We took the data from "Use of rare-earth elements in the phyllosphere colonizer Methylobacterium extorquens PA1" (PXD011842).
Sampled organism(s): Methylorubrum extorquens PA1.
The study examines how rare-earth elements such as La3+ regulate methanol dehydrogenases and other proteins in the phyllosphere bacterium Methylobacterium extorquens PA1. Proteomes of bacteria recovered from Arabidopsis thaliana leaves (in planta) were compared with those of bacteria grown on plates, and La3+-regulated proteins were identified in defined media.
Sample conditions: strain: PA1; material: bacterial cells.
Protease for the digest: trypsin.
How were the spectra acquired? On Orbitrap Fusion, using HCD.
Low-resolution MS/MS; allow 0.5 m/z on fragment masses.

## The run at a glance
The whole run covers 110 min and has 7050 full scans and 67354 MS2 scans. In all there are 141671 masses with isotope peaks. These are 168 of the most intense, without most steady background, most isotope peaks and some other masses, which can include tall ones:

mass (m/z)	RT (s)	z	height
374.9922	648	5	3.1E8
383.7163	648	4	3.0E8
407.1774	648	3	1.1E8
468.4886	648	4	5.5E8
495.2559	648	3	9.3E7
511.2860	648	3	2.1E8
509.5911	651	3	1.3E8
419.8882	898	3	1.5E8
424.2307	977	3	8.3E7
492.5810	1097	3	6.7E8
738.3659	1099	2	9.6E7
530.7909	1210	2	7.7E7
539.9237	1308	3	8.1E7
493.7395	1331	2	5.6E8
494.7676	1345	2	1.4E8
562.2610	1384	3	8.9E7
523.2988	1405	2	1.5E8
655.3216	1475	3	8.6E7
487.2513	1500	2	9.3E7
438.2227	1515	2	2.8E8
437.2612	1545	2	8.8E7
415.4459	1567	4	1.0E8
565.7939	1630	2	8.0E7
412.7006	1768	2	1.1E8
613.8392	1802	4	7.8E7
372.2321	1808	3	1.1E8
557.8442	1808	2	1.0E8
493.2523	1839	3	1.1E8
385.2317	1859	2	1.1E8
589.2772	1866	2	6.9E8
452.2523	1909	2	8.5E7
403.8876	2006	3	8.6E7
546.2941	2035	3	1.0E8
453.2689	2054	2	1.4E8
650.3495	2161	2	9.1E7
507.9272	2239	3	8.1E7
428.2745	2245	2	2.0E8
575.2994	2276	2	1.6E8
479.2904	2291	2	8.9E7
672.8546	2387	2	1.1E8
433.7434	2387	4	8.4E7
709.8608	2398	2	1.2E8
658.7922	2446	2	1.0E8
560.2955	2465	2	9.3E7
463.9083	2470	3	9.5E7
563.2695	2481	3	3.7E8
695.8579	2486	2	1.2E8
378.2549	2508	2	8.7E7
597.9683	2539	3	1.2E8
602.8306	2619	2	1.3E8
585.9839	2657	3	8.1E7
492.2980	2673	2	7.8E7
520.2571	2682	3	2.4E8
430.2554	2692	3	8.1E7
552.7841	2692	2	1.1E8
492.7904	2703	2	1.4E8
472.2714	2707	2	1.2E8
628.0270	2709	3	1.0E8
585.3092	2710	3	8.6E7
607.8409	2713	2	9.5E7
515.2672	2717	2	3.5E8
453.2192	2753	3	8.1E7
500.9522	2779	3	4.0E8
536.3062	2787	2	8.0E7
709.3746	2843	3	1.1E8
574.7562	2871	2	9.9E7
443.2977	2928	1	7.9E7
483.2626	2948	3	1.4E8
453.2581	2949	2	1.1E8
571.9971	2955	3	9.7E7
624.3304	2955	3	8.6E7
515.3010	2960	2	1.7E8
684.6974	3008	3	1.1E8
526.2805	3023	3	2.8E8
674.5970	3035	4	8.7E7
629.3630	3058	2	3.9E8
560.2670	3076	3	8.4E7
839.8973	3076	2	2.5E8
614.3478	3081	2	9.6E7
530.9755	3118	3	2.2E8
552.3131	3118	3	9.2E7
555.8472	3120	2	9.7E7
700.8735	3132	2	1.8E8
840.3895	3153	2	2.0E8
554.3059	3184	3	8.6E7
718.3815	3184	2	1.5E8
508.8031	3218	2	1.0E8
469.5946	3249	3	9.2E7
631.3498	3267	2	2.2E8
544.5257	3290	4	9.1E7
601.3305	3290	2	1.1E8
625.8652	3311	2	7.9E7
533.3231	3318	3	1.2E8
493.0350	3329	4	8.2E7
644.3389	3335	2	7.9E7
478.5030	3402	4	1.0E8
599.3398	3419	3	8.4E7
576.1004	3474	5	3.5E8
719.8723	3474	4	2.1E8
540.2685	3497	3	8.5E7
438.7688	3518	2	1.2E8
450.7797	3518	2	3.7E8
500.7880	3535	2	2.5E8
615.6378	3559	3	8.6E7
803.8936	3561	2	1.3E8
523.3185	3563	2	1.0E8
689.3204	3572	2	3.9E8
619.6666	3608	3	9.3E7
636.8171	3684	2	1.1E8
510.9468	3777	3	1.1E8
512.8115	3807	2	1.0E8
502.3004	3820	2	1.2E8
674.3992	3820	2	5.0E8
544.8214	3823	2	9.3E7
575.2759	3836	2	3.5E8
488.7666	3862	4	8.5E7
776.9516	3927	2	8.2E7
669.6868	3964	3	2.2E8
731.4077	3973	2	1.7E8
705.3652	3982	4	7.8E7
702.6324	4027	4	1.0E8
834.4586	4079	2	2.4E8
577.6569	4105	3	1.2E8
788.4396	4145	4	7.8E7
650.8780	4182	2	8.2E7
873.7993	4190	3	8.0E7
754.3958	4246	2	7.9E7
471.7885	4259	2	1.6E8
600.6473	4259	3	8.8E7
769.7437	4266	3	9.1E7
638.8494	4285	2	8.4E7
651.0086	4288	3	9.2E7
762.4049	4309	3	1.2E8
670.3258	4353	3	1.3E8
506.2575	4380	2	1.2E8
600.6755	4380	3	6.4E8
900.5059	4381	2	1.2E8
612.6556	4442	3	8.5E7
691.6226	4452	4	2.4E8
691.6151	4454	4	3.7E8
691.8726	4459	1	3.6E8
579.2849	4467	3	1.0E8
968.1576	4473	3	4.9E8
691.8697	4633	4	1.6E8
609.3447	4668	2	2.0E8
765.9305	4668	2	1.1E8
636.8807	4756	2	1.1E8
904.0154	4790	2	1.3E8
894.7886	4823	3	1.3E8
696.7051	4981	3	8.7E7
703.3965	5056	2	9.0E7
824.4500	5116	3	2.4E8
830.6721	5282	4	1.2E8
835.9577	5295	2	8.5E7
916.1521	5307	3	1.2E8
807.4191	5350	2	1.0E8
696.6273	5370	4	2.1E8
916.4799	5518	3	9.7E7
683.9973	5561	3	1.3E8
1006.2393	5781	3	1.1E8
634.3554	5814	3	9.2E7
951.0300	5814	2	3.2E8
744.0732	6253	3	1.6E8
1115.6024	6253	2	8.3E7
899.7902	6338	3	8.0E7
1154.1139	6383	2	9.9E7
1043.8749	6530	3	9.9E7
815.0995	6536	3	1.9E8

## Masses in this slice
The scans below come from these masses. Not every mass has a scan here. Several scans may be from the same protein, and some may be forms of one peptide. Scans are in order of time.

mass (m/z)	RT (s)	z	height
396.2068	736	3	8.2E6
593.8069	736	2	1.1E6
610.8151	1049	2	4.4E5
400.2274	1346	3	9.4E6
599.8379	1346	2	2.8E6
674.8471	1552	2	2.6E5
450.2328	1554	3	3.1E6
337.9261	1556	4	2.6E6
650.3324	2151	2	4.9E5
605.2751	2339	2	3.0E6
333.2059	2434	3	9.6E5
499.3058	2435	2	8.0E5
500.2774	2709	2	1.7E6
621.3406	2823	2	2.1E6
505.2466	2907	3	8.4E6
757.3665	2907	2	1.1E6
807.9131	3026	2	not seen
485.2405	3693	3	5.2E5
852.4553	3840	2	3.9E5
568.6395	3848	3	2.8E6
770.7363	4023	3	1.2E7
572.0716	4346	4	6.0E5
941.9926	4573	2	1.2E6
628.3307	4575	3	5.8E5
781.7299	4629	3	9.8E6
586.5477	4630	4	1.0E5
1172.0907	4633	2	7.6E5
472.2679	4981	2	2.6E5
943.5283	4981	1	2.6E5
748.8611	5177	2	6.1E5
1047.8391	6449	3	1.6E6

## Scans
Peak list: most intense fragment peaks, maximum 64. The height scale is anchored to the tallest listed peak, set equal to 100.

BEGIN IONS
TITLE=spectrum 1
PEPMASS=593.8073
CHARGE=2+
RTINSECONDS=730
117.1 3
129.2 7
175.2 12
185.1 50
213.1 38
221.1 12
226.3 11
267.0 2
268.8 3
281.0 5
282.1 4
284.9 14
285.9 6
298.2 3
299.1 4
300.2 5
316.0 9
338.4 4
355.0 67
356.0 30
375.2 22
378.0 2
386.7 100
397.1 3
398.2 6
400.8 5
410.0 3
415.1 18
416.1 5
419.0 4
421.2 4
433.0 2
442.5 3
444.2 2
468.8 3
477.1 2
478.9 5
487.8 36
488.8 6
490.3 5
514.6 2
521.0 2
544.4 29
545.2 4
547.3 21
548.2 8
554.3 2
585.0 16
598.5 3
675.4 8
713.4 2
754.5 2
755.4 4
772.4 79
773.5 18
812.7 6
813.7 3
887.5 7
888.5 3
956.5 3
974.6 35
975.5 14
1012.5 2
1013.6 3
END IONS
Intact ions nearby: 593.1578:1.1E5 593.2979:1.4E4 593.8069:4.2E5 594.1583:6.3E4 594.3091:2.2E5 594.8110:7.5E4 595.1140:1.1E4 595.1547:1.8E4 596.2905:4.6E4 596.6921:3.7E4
Peak annotations: y1 175.2, y3 375.2, y4 490.3, y5 547.3, y6 675.4, y7 772.4, y7²⁺ 386.7, y8 887.5, y9 974.6, y9²⁺ 487.8, y10²⁺ 544.4, b2 213.1, b3 300.2, b4 415.1, b10 1012.5, y7-H2O 754.5, y7-NH3 755.4, y9-H2O 956.5, a2 185.1, precursor-H2O²⁺ 585.0, b4 M+1 416.1, y5 M+1 548.2, y7 M+1 773.5, y8 M+1 888.5, y9 M+1 975.5
Top candidate: VLSDPKGDAER (99%)
Protein: CoA ester lyase (BK022_25435, A0A1S1NV59, Methylorubrum extorquens)

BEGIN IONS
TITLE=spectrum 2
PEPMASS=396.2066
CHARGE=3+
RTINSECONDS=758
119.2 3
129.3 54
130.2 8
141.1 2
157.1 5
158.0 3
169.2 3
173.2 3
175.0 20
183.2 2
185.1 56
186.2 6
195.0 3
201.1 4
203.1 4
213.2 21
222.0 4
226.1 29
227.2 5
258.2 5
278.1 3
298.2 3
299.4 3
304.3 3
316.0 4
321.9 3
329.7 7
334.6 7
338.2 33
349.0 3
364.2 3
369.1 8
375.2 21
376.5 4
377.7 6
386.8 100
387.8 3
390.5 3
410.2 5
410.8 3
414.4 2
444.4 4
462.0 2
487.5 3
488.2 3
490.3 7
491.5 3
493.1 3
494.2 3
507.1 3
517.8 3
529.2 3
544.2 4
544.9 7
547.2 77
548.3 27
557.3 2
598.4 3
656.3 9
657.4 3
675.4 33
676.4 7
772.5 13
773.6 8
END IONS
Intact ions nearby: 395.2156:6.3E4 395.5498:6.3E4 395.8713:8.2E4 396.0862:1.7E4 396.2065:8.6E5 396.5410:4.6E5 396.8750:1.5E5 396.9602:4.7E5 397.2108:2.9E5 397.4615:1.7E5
Same neutral mass as scan 1, at another charge and at about the same time. Shared peaks include that scan's b2, y1, y3, y4, y5, y6, y7 and y7²⁺.
Peak annotations: y1 175.0, y3 375.2, y4 490.3, y5 547.2, y6 675.4, y6²⁺ 338.2, y6³⁺ 226.1, y7 772.5, y7²⁺ 386.8, b2 213.2, y1-H2O 157.1, a2 185.1, y4 M+1 491.5, y5 M+1 548.3, y6 M+1 676.4, y7 M+1 773.6
Top candidate: VLSDPKGDAER (99%)
Protein: CoA ester lyase (BK022_25435, A0A1S1NV59, Methylorubrum extorquens)

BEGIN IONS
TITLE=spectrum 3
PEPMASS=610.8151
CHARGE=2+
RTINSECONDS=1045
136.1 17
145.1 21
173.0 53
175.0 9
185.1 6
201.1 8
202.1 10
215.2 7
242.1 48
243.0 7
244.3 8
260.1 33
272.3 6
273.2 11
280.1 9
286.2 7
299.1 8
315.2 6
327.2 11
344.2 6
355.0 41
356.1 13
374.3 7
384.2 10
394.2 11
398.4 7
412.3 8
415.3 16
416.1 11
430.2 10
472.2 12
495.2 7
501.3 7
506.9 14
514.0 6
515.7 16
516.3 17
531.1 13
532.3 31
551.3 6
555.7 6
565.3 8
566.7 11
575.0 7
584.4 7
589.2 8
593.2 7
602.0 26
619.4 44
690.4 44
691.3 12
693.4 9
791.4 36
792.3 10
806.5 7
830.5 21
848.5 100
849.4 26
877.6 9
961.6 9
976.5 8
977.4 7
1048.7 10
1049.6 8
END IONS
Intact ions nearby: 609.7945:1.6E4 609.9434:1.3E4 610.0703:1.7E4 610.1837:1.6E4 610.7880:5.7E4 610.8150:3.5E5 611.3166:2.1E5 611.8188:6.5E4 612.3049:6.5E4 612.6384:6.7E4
Peak annotations: y1 175.0, y3 374.3, y5 532.3, y6 619.4, y7 690.4, y8 791.4, y9 848.5, y10 961.6, y11 1048.7, b2 173.0, b3 260.1, b5 430.2, y2-NH3 286.2, y12-H2O²⁺ 551.3, b3-H2O 242.1, b5-H2O 412.3, b7-H2O 584.4, a2 145.1, precursor-H2O²⁺ 602.0, y7 M+1 691.3, y8 M+1 792.3, y9 M+1 849.4, y11 M+1 1049.6
Top candidate: TASLGTASGTAQR (99%)
Protein: Cell envelope integrity protein TolA (tolA, A0AAX3WGU8, Methylorubrum extorquens)

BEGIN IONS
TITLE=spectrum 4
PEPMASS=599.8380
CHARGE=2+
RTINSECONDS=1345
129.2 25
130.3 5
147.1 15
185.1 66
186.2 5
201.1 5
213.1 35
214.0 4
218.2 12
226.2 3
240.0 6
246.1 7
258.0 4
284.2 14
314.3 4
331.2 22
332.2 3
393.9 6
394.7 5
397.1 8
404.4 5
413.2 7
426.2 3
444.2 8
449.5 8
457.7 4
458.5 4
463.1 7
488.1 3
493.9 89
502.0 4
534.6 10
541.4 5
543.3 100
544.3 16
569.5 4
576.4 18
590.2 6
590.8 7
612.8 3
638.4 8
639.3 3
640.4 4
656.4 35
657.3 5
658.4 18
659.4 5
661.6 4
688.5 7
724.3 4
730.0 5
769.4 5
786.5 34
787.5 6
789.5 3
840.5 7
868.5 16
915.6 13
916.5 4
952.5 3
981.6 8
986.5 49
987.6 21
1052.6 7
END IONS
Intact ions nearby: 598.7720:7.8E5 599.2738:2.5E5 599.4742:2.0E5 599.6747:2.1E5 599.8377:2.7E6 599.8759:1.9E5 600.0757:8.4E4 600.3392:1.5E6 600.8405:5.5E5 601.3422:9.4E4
Peak annotations: y1 147.1, y2 218.2, y3 331.2, y5 543.3, y6 658.4, y7 786.5, y7²⁺ 393.9, y8 915.6, y9 986.5, y9²⁺ 493.9, b2 213.1, b3 284.2, b4 413.2, b5 541.4, b6 656.4, b8 868.5, b9 981.6, b10 1052.6, y1-H2O 129.2, y2-NH3 201.1, y3-NH3 314.3, y6-H2O 640.4, y7-NH3 769.4, b6-H2O 638.4, a2 185.1, a8 840.5, precursor-H2O²⁺ 590.8, y5 M+1 544.3, b6 M+1 657.3, y6 M+1 659.4, y7 M+1 787.5, y8 M+1 916.5, y9 M+1 987.6
Top candidate: LVAEKDPDLAK (99%)
Protein: CoA ester lyase (BK022_25435, A0A1S1NV59, Methylorubrum extorquens)

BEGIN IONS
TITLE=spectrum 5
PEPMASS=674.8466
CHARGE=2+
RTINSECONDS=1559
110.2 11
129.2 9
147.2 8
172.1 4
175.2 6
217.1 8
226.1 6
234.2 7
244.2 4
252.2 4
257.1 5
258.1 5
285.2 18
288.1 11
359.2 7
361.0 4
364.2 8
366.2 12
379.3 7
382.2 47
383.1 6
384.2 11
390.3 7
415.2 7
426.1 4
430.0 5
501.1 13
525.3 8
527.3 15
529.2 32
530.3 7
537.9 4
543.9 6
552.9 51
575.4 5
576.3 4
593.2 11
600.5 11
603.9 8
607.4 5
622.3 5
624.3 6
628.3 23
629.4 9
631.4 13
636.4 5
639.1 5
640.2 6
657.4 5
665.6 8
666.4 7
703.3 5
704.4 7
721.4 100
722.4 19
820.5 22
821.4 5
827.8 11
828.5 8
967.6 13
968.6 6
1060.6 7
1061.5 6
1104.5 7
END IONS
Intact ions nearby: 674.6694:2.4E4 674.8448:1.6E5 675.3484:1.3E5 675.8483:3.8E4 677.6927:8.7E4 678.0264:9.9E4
Peak annotations: y1 147.2, y3 390.3, y4 527.3, y5 624.3, y6 721.4, y7 820.5, y8 967.6, y9 1104.5, y9²⁺ 552.9, b3 382.2, b4 529.2, b5 628.3, y1-H2O 129.2, y5-NH3 607.4, y6-H2O 703.3, y6-NH3 704.4, b3-H2O 364.2, a2 217.1, a4 501.1, imm. H 110.2, b3 M+1 383.1, b4 M+1 530.3, b5 M+1 629.4, y6 M+1 722.4, y7 M+1 821.4, y8 M+1 968.6
Top candidate: MIHFVPPHNEK (99%)
Protein: CoA ester lyase (BK022_25435, A0A1S1NV59, Methylorubrum extorquens)

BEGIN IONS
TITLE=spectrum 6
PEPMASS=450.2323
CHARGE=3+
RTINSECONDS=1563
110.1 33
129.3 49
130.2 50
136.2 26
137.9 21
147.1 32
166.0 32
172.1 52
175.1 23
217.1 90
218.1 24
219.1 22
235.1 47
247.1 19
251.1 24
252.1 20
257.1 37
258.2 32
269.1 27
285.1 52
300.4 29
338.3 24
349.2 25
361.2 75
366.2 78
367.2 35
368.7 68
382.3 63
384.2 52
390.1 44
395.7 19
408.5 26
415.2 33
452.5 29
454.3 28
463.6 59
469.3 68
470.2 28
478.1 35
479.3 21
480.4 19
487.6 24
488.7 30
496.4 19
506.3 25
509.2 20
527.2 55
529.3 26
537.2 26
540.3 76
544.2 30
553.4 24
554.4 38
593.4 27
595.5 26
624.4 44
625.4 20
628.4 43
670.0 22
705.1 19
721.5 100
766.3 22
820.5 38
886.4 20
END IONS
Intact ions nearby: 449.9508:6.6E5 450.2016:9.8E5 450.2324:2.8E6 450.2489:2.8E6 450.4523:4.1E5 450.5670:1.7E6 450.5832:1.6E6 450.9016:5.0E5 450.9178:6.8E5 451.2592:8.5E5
Same neutral mass as scan 5, in a different charge state and at about the same time. The peaks in common include scan 5's b3, b4, b5, y1, y4, y5, y6 and y7.
Peak annotations: y1 147.1, y4 527.2, y5 624.4, y6 721.5, y6²⁺ 361.2, y7 820.5, b3 382.3, b4 529.3, b5 628.4, a2 217.1, imm. H 110.1, y5 M+1 625.4
Top candidate: MIHFVPPHNEK (98%)
Protein: CoA ester lyase (BK022_25435, A0A1S1NV59, Methylorubrum extorquens)

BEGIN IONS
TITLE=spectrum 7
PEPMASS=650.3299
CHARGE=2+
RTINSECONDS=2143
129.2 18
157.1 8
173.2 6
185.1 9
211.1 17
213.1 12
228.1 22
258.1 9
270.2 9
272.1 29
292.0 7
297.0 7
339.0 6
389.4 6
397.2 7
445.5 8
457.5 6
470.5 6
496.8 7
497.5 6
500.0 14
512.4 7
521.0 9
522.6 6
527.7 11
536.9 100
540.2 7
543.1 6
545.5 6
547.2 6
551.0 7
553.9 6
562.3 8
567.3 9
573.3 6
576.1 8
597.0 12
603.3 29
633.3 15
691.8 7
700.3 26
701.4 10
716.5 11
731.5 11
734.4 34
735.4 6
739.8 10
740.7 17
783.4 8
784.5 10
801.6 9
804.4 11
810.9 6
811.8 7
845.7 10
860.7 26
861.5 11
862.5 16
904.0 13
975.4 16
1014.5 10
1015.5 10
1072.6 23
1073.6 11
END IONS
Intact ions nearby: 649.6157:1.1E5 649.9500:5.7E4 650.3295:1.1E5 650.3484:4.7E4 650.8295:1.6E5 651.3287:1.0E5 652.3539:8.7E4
Peak annotations: y2 272.1, y5 603.3, y6 716.5, y8 860.7, y9 975.4, y10 1072.6, y10²⁺ 536.9, b2 228.1, b5 497.5, y1-H2O 157.1, b2-NH3 211.1, b6-NH3 567.3, y8 M+1 861.5, y10 M+1 1073.6
Top candidate: LNPDGSLTTEPR (95%)
Protein: Cell envelope integrity protein TolA (tolA, A0AAX3WGU8, Methylorubrum extorquens)

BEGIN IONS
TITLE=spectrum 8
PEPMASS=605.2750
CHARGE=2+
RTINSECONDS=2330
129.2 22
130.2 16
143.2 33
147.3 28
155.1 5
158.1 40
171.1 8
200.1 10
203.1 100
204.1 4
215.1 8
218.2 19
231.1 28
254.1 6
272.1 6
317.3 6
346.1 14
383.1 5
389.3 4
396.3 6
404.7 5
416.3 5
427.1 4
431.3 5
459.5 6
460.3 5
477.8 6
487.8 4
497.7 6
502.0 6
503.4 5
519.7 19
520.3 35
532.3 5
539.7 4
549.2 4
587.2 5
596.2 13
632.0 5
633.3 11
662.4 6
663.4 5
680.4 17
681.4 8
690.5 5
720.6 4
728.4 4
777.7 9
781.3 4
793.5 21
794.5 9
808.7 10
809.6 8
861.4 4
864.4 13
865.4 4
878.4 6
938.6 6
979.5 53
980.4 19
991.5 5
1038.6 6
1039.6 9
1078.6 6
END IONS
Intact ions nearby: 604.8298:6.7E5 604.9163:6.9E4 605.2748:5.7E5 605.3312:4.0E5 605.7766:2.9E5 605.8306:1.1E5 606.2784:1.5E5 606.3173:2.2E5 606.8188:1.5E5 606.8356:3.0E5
Peak annotations: y1 147.3, y4 431.3, y6 633.3, y7 793.5, y8 864.4, y9 979.5, y10 1078.6, y10²⁺ 539.7, b2 231.1, b3 346.1, y1-H2O 129.2, a2 203.1, a5 549.2, precursor-H2O²⁺ 596.2, y7 M+1 794.5, y9 M+1 980.4
Top candidate: MVDAC[Carbamidomethyl]MANGIK (98%)
Protein: CoA ester lyase (BK022_25435, A0A1S1NV59, Methylorubrum extorquens)

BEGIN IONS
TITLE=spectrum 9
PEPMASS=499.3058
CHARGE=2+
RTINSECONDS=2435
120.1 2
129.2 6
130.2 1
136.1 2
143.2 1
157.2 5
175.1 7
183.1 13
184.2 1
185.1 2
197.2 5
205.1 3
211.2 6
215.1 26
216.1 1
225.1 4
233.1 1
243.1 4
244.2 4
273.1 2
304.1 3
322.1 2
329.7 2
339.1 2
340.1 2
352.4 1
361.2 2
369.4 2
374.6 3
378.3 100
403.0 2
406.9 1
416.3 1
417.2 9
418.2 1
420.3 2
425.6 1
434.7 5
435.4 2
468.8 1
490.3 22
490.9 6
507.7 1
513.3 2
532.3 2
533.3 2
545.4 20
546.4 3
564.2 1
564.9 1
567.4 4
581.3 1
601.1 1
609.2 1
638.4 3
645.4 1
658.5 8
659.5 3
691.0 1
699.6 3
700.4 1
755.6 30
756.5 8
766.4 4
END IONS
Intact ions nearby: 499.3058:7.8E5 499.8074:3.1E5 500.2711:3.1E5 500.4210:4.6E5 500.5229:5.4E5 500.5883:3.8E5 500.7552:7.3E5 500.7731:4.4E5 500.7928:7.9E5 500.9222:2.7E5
Peak annotations: y1 175.1, y2 304.1, y3 417.2, y4 545.4, y5 658.5, y6 755.6, y6²⁺ 378.3, b2 243.1, y1-H2O 157.2, b2-H2O 225.1, b3-H2O 322.1, a2 215.1, precursor-H2O²⁺ 490.3, y3 M+1 418.2, y4 M+1 546.4, y5 M+1 659.5, y6 M+1 756.5
Top candidate: ELPIKLER (99%)
Protein: CoA ester lyase (BK022_25435, A0A1S1NV59, Methylorubrum extorquens)

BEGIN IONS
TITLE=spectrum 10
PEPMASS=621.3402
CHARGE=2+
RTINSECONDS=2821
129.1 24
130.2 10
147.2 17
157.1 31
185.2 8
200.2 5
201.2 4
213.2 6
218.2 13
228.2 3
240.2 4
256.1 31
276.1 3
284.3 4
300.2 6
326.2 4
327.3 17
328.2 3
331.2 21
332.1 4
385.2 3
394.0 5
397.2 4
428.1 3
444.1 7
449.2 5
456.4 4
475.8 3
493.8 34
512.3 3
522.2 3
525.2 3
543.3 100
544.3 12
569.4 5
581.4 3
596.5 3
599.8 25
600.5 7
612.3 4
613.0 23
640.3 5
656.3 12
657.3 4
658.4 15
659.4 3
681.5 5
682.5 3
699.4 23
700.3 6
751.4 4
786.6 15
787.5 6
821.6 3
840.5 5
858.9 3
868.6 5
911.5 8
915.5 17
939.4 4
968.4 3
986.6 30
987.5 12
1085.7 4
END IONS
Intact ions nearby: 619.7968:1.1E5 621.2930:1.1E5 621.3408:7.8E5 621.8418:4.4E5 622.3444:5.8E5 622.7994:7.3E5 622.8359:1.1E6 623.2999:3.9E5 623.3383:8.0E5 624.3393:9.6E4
Relative to scan 4, this peptide measures about 43.00 Da heavier. Recurring here: scan 4's y2, y3, y5, y6, y7, y8, y9 and y9²⁺. Shifted by that mass: scan 4's b2 to 256.1, b3 to 327.3, b4 to 456.4, b6 to 699.4, b8 to 911.5.
Peak annotations: y1 147.2, y2 218.2, y3 331.2, y5 543.3, y6 658.4, y7 786.6, y8 915.5, y9 986.6, y9²⁺ 493.8, y10 1085.7, b1 157.1, b2 256.1, b3 327.3, b4 456.4, b6 699.4, b8 911.5, y2-H2O 200.2, y6-H2O 640.3, y9-H2O 968.4, a2 228.2, a1 or y1-H2O 129.1, y5 M+1 544.3, y6 M+1 659.4, b6 M+1 700.3, y7 M+1 787.5, y9 M+1 987.5
Top candidate: [Carbamyl]-LVAEKDPDLAK (90%)
Protein: CoA ester lyase (BK022_25435, A0A1S1NV59, Methylorubrum extorquens)

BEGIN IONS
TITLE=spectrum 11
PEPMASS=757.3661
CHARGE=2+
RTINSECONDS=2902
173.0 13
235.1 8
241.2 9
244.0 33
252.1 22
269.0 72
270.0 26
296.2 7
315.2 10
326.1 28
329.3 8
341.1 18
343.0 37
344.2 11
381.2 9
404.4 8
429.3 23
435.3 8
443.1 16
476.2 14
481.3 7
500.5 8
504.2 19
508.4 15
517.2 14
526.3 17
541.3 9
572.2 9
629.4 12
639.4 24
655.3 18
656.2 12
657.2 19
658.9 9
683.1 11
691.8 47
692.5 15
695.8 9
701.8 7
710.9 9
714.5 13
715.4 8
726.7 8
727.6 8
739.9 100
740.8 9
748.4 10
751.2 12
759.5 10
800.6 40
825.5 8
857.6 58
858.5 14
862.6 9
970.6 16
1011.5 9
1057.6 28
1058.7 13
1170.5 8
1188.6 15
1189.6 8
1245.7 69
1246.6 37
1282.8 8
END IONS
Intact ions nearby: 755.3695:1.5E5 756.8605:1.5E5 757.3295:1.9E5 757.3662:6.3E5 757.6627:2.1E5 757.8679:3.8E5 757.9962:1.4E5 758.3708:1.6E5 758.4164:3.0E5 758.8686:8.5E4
Peak annotations: y4 404.4, y5 517.2, y8 800.6, y9 857.6, y10 970.6, y11 1057.6, y12 1188.6, y13 1245.7, y14²⁺ 691.8, b2 269.0, b3 326.1, b6 657.2, b7 714.5, y3-H2O 315.2, y5-NH3 500.5, y12-H2O 1170.5, b5-H2O 526.3, b6-H2O 639.4, a2 241.2, a6 629.4, a4 or y9²⁺ 429.3, precursor-H2O²⁺ 748.4, y9 M+1 858.5, y11 M+1 1058.7, y12 M+1 1189.6, y13 M+1 1246.6
Top candidate: MHGMSLGPADLAASR (99%)
Protein: CoA ester lyase (BK022_25435, A0A1S1NV59, Methylorubrum extorquens)

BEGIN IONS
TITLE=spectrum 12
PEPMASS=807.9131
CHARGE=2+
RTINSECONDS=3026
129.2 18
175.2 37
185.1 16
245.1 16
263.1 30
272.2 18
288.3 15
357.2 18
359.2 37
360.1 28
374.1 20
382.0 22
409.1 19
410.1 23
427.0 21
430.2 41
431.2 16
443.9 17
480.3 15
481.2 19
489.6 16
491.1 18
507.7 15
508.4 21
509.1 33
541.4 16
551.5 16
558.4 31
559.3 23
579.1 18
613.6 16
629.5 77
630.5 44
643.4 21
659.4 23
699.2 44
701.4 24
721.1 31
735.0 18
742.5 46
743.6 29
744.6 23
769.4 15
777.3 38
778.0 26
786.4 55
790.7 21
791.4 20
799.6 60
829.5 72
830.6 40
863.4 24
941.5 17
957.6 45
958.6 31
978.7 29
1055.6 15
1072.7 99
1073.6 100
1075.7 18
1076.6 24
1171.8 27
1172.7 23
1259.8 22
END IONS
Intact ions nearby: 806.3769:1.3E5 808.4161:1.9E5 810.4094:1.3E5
Peak annotations: y1 175.2, y2 288.3, y3 359.2, y4 430.2, y5 558.4, y6 629.5, y7 742.5, y8 829.5, y9 957.6, y10 1072.7, y11 1171.8, b2 129.2, b4 357.2, b8 786.4, y5-NH3 541.4, y10-NH3 1055.6, b8-NH3 769.4, y4 M+1 431.2, y8 M+1 830.6, y9 M+1 958.6, y11 M+1 1172.7
Top candidate: AGNNSVDQSIAQAALR (99%)
Protein: Cell envelope integrity protein TolA (tolA, A0AAX3WGU8, Methylorubrum extorquens)

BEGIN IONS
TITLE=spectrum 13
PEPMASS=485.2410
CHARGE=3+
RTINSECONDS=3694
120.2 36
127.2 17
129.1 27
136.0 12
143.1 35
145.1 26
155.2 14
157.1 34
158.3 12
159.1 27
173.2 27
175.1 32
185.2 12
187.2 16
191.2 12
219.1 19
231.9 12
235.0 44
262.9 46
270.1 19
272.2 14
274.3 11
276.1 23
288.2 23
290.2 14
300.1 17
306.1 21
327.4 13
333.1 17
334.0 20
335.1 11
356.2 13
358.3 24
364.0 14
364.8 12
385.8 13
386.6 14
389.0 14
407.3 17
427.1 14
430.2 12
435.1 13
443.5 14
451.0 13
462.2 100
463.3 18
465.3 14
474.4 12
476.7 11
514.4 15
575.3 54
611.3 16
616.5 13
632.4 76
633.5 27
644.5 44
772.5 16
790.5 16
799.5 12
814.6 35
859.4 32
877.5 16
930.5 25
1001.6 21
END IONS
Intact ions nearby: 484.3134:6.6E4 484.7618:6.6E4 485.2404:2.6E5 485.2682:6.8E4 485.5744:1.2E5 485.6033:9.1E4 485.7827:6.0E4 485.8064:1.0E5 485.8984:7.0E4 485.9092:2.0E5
Peak annotations: y1 175.1, y2 276.1, y3 462.2, y3²⁺ 231.9, y4 575.3, y5 632.4, y7 790.5, y8 877.5, b2 173.2, b3 288.2, b4 435.1, y1-H2O 157.1, b2-H2O 155.2, b3-H2O 270.1, a2 145.1, imm. F 120.2, imm. W 159.1, y3 M+1 463.3, y5 M+1 633.5
Top candidate: ATDFAASGTGLWTR (99%)
Protein: CoA ester lyase (BK022_25435, A0A1S1NV59, Methylorubrum extorquens)

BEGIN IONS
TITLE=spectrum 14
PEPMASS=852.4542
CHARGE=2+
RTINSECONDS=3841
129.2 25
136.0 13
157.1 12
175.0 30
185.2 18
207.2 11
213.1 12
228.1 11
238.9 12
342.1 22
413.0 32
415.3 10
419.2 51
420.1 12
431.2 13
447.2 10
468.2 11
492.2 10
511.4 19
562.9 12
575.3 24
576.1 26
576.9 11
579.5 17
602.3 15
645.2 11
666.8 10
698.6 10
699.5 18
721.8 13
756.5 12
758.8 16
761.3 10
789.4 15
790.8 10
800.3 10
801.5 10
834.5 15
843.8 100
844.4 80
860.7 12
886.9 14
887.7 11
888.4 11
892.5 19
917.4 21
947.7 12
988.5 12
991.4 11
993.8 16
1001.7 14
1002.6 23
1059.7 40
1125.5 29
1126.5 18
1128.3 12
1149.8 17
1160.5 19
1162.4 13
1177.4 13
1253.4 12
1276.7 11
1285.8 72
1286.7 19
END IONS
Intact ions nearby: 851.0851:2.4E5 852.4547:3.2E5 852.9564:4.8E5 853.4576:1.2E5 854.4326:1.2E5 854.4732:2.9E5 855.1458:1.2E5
Peak annotations: y1 175.0, y3 419.2, y5 645.2, y8 844.4, y11 1125.5, b4 579.5, b6 789.4, b9 988.5, b10 1059.7, b12 1285.8, y1-H2O 157.1, a1 129.2, a6 761.3, precursor-H2O²⁺ 843.8, y3 M+1 420.1, y11 M+1 1126.5, b12 M+1 1286.7
Top candidate: RFFQPLAAGAPEPFR (99%)
Protein: CoA ester lyase (BK022_25435, A0A1S1NV59, Methylorubrum extorquens)

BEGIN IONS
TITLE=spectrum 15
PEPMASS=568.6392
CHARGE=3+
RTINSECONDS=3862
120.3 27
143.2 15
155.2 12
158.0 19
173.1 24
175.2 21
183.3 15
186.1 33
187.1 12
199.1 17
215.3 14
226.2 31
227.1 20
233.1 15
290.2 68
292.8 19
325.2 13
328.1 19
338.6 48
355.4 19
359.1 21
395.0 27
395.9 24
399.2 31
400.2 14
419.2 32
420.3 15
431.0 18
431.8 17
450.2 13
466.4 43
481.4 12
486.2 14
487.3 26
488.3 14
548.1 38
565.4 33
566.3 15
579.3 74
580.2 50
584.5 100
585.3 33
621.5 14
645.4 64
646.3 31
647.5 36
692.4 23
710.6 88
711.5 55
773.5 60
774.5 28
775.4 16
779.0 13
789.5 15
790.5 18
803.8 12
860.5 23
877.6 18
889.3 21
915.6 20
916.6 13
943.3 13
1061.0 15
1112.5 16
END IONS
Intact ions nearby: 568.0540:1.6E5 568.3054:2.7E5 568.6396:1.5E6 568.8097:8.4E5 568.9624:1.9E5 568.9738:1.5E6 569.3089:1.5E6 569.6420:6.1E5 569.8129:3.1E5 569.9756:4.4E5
Same neutral mass as scan 14, at another charge and at about the same time. The peaks in common include scan 14's b4, b6, y1, y3 and y5.
Peak annotations: y1 175.2, y3 419.2, y5 645.4, y7 773.5, y9 915.6, b3²⁺ 226.2, b4 579.3, b4²⁺ 290.2, b5²⁺ 338.6, b6 789.5, b7 860.5, b7²⁺ 431.0, b8²⁺ 466.4, y5 M+1 646.3, y9 M+1 916.6
Top candidate: RFFQPLAAGAPEPFR (99%)
Protein: CoA ester lyase (BK022_25435, A0A1S1NV59, Methylorubrum extorquens)

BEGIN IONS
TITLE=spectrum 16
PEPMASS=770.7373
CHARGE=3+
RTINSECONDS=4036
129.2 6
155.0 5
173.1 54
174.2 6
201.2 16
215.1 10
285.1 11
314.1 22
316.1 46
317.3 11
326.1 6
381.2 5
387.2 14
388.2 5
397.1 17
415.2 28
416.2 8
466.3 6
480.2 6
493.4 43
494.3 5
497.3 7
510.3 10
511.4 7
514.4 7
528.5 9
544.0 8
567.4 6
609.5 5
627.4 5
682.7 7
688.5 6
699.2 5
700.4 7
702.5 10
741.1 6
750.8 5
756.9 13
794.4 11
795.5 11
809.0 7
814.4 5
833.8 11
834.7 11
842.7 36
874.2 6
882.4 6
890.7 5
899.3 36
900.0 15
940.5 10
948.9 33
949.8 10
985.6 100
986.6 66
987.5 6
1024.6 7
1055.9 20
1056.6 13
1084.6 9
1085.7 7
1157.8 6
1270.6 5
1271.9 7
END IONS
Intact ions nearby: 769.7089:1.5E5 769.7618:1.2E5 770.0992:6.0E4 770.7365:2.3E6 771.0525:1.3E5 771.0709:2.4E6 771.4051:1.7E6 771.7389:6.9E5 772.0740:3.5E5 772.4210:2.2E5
Peak annotations: y3 317.3, y6 702.5, y9 985.6, y9²⁺ 493.4, y10 1084.6, y12 1270.6, y13²⁺ 700.4, y14²⁺ 756.9, y16²⁺ 842.7, y17²⁺ 899.3, y18²⁺ 948.9, y20²⁺ 1055.9, b2 201.2, b3 316.1, b4 415.2, b5 514.4, b6 627.4, b6-H2O 609.5, a2 173.1, a4 387.2, b4 M+1 416.2, y9 M+1 986.6, y10 M+1 1085.7
Top candidate: TVDVVLGNLEDAVPADQKEAAR (99%)
Protein: CoA ester lyase (BK022_25435, A0A1S1NV59, Methylorubrum extorquens)

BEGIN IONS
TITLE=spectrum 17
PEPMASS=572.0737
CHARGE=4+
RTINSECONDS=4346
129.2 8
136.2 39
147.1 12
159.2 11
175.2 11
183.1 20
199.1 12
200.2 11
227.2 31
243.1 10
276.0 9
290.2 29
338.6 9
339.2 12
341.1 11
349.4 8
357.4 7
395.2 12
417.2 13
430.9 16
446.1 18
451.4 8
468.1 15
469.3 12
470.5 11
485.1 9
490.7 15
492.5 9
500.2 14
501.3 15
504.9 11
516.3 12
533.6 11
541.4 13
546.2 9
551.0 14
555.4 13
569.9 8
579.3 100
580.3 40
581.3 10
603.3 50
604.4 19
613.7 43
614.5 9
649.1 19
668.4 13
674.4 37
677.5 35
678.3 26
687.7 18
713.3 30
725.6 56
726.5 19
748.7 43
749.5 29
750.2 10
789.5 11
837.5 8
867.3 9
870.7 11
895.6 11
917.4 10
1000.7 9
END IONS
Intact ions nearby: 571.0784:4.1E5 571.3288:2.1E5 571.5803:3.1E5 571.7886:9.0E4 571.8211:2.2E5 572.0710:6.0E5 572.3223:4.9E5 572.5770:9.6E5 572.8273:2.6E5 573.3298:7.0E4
Peak annotations: y1 147.1, y3 357.4, y10²⁺ 613.7, y11²⁺ 649.1, y12²⁺ 677.5, y14²⁺ 748.7, y17²⁺ 917.4, b3 451.4, b4 579.3, b4²⁺ 290.2, b6 789.5, b6²⁺ 395.2, b7²⁺ 430.9, y2-NH3 243.1, b11-H2O²⁺ 569.9, a1 or y1-H2O 129.2, b4 M+1 580.3
Top candidate: RFFQPLAAGAPEPFRELPIK as its M+1 isotope (99%)
Protein: CoA ester lyase (BK022_25435, A0A1S1NV59, Methylorubrum extorquens)

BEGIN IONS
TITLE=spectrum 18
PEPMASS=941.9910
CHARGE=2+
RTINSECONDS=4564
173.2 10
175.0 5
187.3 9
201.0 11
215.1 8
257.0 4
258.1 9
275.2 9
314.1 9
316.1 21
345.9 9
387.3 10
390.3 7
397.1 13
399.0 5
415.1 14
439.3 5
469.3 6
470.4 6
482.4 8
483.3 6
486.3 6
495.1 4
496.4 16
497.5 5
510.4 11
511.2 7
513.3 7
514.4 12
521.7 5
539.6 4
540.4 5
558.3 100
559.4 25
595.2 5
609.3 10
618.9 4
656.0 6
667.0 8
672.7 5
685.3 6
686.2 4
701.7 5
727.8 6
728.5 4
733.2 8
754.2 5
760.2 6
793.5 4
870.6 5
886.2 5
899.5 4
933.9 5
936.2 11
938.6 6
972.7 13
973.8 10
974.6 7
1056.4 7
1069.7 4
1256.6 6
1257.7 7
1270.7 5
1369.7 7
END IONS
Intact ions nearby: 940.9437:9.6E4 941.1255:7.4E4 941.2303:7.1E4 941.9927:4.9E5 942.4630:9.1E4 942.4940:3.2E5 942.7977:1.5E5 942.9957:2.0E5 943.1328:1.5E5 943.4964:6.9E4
Against scan 16, this peptide measures about 427.22 Da lighter. Recurring here: scan 16's b2, b3, b4 and b5. Shifted by that mass: scan 16's y6 to 275.2 (y2 here), y9 to 558.3 (y5 here).
Peak annotations: y2 275.2, y3 390.3, y5 558.3, y7 728.5, y9 972.7, y12 1256.6, y13 1369.7, b2 201.0, b3 316.1, b4 415.1, b5 514.4, y2-NH3 258.1, y5-H2O 540.4, b4-H2O 397.1, b5-H2O 496.4, b6-H2O 609.3, a2 173.2, a4 387.3, a5 486.3, b5-H2O M+1 497.5, y5 M+1 559.4, y9 M+1 973.8
Top candidate: TVDVVLGNLEDAVPADQK (99%)
Protein: CoA ester lyase (BK022_25435, A0A1S1NV59, Methylorubrum extorquens)

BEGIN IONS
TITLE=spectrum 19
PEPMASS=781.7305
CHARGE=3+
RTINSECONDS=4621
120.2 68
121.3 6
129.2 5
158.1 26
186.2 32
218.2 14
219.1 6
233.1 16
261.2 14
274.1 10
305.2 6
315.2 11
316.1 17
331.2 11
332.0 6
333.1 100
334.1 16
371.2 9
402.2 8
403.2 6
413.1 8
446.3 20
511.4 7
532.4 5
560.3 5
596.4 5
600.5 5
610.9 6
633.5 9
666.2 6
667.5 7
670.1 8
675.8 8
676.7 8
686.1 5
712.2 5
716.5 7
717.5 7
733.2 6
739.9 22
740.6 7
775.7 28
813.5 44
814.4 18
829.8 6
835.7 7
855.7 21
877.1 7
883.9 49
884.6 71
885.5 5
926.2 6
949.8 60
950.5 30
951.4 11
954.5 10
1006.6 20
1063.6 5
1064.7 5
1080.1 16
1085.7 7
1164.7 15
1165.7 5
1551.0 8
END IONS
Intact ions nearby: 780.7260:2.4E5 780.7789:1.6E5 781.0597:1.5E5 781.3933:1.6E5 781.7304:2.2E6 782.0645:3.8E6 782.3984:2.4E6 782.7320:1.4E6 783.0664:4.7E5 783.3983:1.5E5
Peak annotations: y2 218.2, y3 331.2, y4 402.2, y7 716.5, y8 813.5, y9 950.5, y10²⁺ 532.4, y11 1164.7, y12²⁺ 675.8, y14²⁺ 739.9, y16²⁺ 855.7, y17²⁺ 883.9, y18²⁺ 949.8, y18³⁺ 633.5, b2 186.2, b3 333.1, b4 446.3, y1-H2O 129.2, b3-NH3 316.1, b5-NH3 560.3, a2 158.1, a3 305.2, b3-H2O or y6²⁺ 315.2, imm. F 120.2, y9 M+1 951.4, y11 M+1 1165.7
Top candidate: NAFLMGC[Carbamidomethyl]AGAWTLHPSQVALAK (99%)
Protein: CoA ester lyase (BK022_25435, A0A1S1NV59, Methylorubrum extorquens)

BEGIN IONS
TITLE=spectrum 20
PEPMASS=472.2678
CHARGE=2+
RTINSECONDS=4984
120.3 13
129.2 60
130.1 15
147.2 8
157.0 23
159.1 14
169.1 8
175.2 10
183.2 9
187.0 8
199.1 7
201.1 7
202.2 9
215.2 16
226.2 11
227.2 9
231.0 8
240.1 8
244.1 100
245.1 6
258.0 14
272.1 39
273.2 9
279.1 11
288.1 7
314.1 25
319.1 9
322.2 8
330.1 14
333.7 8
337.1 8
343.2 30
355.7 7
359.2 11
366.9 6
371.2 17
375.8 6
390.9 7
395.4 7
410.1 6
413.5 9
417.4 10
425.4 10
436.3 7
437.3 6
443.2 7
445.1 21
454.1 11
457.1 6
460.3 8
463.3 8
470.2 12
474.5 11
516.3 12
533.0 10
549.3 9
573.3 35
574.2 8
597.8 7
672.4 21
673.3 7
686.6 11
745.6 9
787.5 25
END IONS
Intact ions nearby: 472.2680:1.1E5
Peak annotations: y1 147.2, y5 573.3, y6 672.4, y7 787.5, b1 157.0, b2 272.1, b3 371.2, b4 470.2, y2-H2O 226.2, a1 or y1-H2O 129.2, a2 or y2 244.1, y3 or a3 343.2, precursor-H2O²⁺ 463.3, y5 M+1 574.2, y6 M+1 673.3
Top candidate: [Carbamyl]-LDVVMVPK (90%)
Protein: CoA ester lyase (BK022_25435, A0A1S1NV59, Methylorubrum extorquens)

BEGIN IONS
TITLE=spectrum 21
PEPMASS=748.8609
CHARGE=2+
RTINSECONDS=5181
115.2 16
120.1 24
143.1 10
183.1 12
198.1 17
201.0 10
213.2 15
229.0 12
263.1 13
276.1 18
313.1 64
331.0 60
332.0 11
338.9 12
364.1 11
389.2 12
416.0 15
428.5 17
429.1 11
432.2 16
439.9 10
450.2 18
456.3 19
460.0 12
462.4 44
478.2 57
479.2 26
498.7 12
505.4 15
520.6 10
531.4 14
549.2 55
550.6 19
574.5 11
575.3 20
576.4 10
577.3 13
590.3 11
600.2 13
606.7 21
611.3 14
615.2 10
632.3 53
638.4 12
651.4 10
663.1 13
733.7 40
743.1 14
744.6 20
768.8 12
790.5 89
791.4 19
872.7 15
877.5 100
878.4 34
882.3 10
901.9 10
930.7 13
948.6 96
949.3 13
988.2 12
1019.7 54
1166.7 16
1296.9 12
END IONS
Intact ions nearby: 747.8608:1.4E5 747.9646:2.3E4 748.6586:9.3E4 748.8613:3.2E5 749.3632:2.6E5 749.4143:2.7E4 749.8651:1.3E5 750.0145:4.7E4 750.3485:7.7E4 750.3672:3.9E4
Relative to scan 13, this peptide measures about 43.01 Da heavier. Shared peaks include that scan's y2, y3, y4, y5, y7 and y8. Shifted by that mass: scan 13's b3 to 331.0, b4 to 478.2.
Peak annotations: y2 276.1, y3 462.4, y4 575.3, y5 632.3, y6 733.7, y7 790.5, y8 877.5, y9 948.6, y10 1019.7, y11 1166.7, b1 115.2, b3 331.0, b4 478.2, b5 549.2, b2-H2O 198.1, b3-H2O 313.1, b5-H2O 531.4, a4 450.2, imm. F 120.1, y7 M+1 791.4, y8 M+1 878.4
Top candidate: [Carbamyl]-ATDFAASGTGLWTR (90%)
Protein: CoA ester lyase (BK022_25435, A0A1S1NV59, Methylorubrum extorquens)

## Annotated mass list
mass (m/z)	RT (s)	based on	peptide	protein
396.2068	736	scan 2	VLSDPKGDAER	CoA ester lyase (A0A1S1NV59)
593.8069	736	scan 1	VLSDPKGDAER	CoA ester lyase (A0A1S1NV59)
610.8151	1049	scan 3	TASLGTASGTAQR	tolA
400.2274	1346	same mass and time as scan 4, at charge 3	LVAEKDPDLAK	CoA ester lyase (A0A1S1NV59)
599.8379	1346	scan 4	LVAEKDPDLAK	CoA ester lyase (A0A1S1NV59)
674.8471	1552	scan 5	MIHFVPPHNEK	CoA ester lyase (A0A1S1NV59)
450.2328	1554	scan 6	MIHFVPPHNEK	CoA ester lyase (A0A1S1NV59)
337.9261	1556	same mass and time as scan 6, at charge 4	MIHFVPPHNEK	CoA ester lyase (A0A1S1NV59)
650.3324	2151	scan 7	LNPDGSLTTEPR	tolA
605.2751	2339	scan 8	MVDAC[Carbamidomethyl]MANGIK	CoA ester lyase (A0A1S1NV59)
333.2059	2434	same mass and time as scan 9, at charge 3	ELPIKLER	CoA ester lyase (A0A1S1NV59)
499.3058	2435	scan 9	ELPIKLER	CoA ester lyase (A0A1S1NV59)
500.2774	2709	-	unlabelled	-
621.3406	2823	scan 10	[Carbamyl]-LVAEKDPDLAK	CoA ester lyase (A0A1S1NV59)
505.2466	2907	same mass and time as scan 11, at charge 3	MHGMSLGPADLAASR	CoA ester lyase (A0A1S1NV59)
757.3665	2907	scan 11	MHGMSLGPADLAASR	CoA ester lyase (A0A1S1NV59)
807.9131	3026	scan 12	AGNNSVDQSIAQAALR	tolA
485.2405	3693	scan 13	ATDFAASGTGLWTR	CoA ester lyase (A0A1S1NV59)
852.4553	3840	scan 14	RFFQPLAAGAPEPFR	CoA ester lyase (A0A1S1NV59)
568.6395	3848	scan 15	RFFQPLAAGAPEPFR	CoA ester lyase (A0A1S1NV59)
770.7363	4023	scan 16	TVDVVLGNLEDAVPADQKEAAR	CoA ester lyase (A0A1S1NV59)
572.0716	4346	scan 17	RFFQPLAAGAPEPFRELPIK as its M+1 isotope	CoA ester lyase (A0A1S1NV59)
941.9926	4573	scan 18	TVDVVLGNLEDAVPADQK	CoA ester lyase (A0A1S1NV59)
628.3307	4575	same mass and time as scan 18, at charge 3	TVDVVLGNLEDAVPADQK	CoA ester lyase (A0A1S1NV59)
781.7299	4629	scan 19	NAFLMGC[Carbamidomethyl]AGAWTLHPSQVALAK	CoA ester lyase (A0A1S1NV59)
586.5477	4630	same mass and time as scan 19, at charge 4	NAFLMGC[Carbamidomethyl]AGAWTLHPSQVALAK	CoA ester lyase (A0A1S1NV59)
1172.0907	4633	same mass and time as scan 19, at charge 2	NAFLMGC[Carbamidomethyl]AGAWTLHPSQVALAK	CoA ester lyase (A0A1S1NV59)
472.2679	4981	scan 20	[Carbamyl]-LDVVMVPK	CoA ester lyase (A0A1S1NV59)
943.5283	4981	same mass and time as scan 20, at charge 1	[Carbamyl]-LDVVMVPK	CoA ester lyase (A0A1S1NV59)
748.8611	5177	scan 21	[Carbamyl]-ATDFAASGTGLWTR	CoA ester lyase (A0A1S1NV59)
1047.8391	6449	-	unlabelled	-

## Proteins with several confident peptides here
- Scans 1, 2, 4, 5, 6, 8, 9, 10, 11, 13, 14, 15, 16, 17, 18, 19, 20 and 21: 13 peptides of CoA ester lyase (BK022_25435, A0A1S1NV59, Methylorubrum extorquens). These scans cover residues 6-39, 50-71, 80-93, 117-124, 176-190, 206-216, 231-241, 262-283 and 334-344 of its 349 residues.
- Scans 3, 7 and 12: 3 peptides of Cell envelope integrity protein TolA (tolA, A0AAX3WGU8, Methylorubrum extorquens). These scans cover residues 356-368, 408-419 and 423-438 of its 471 residues.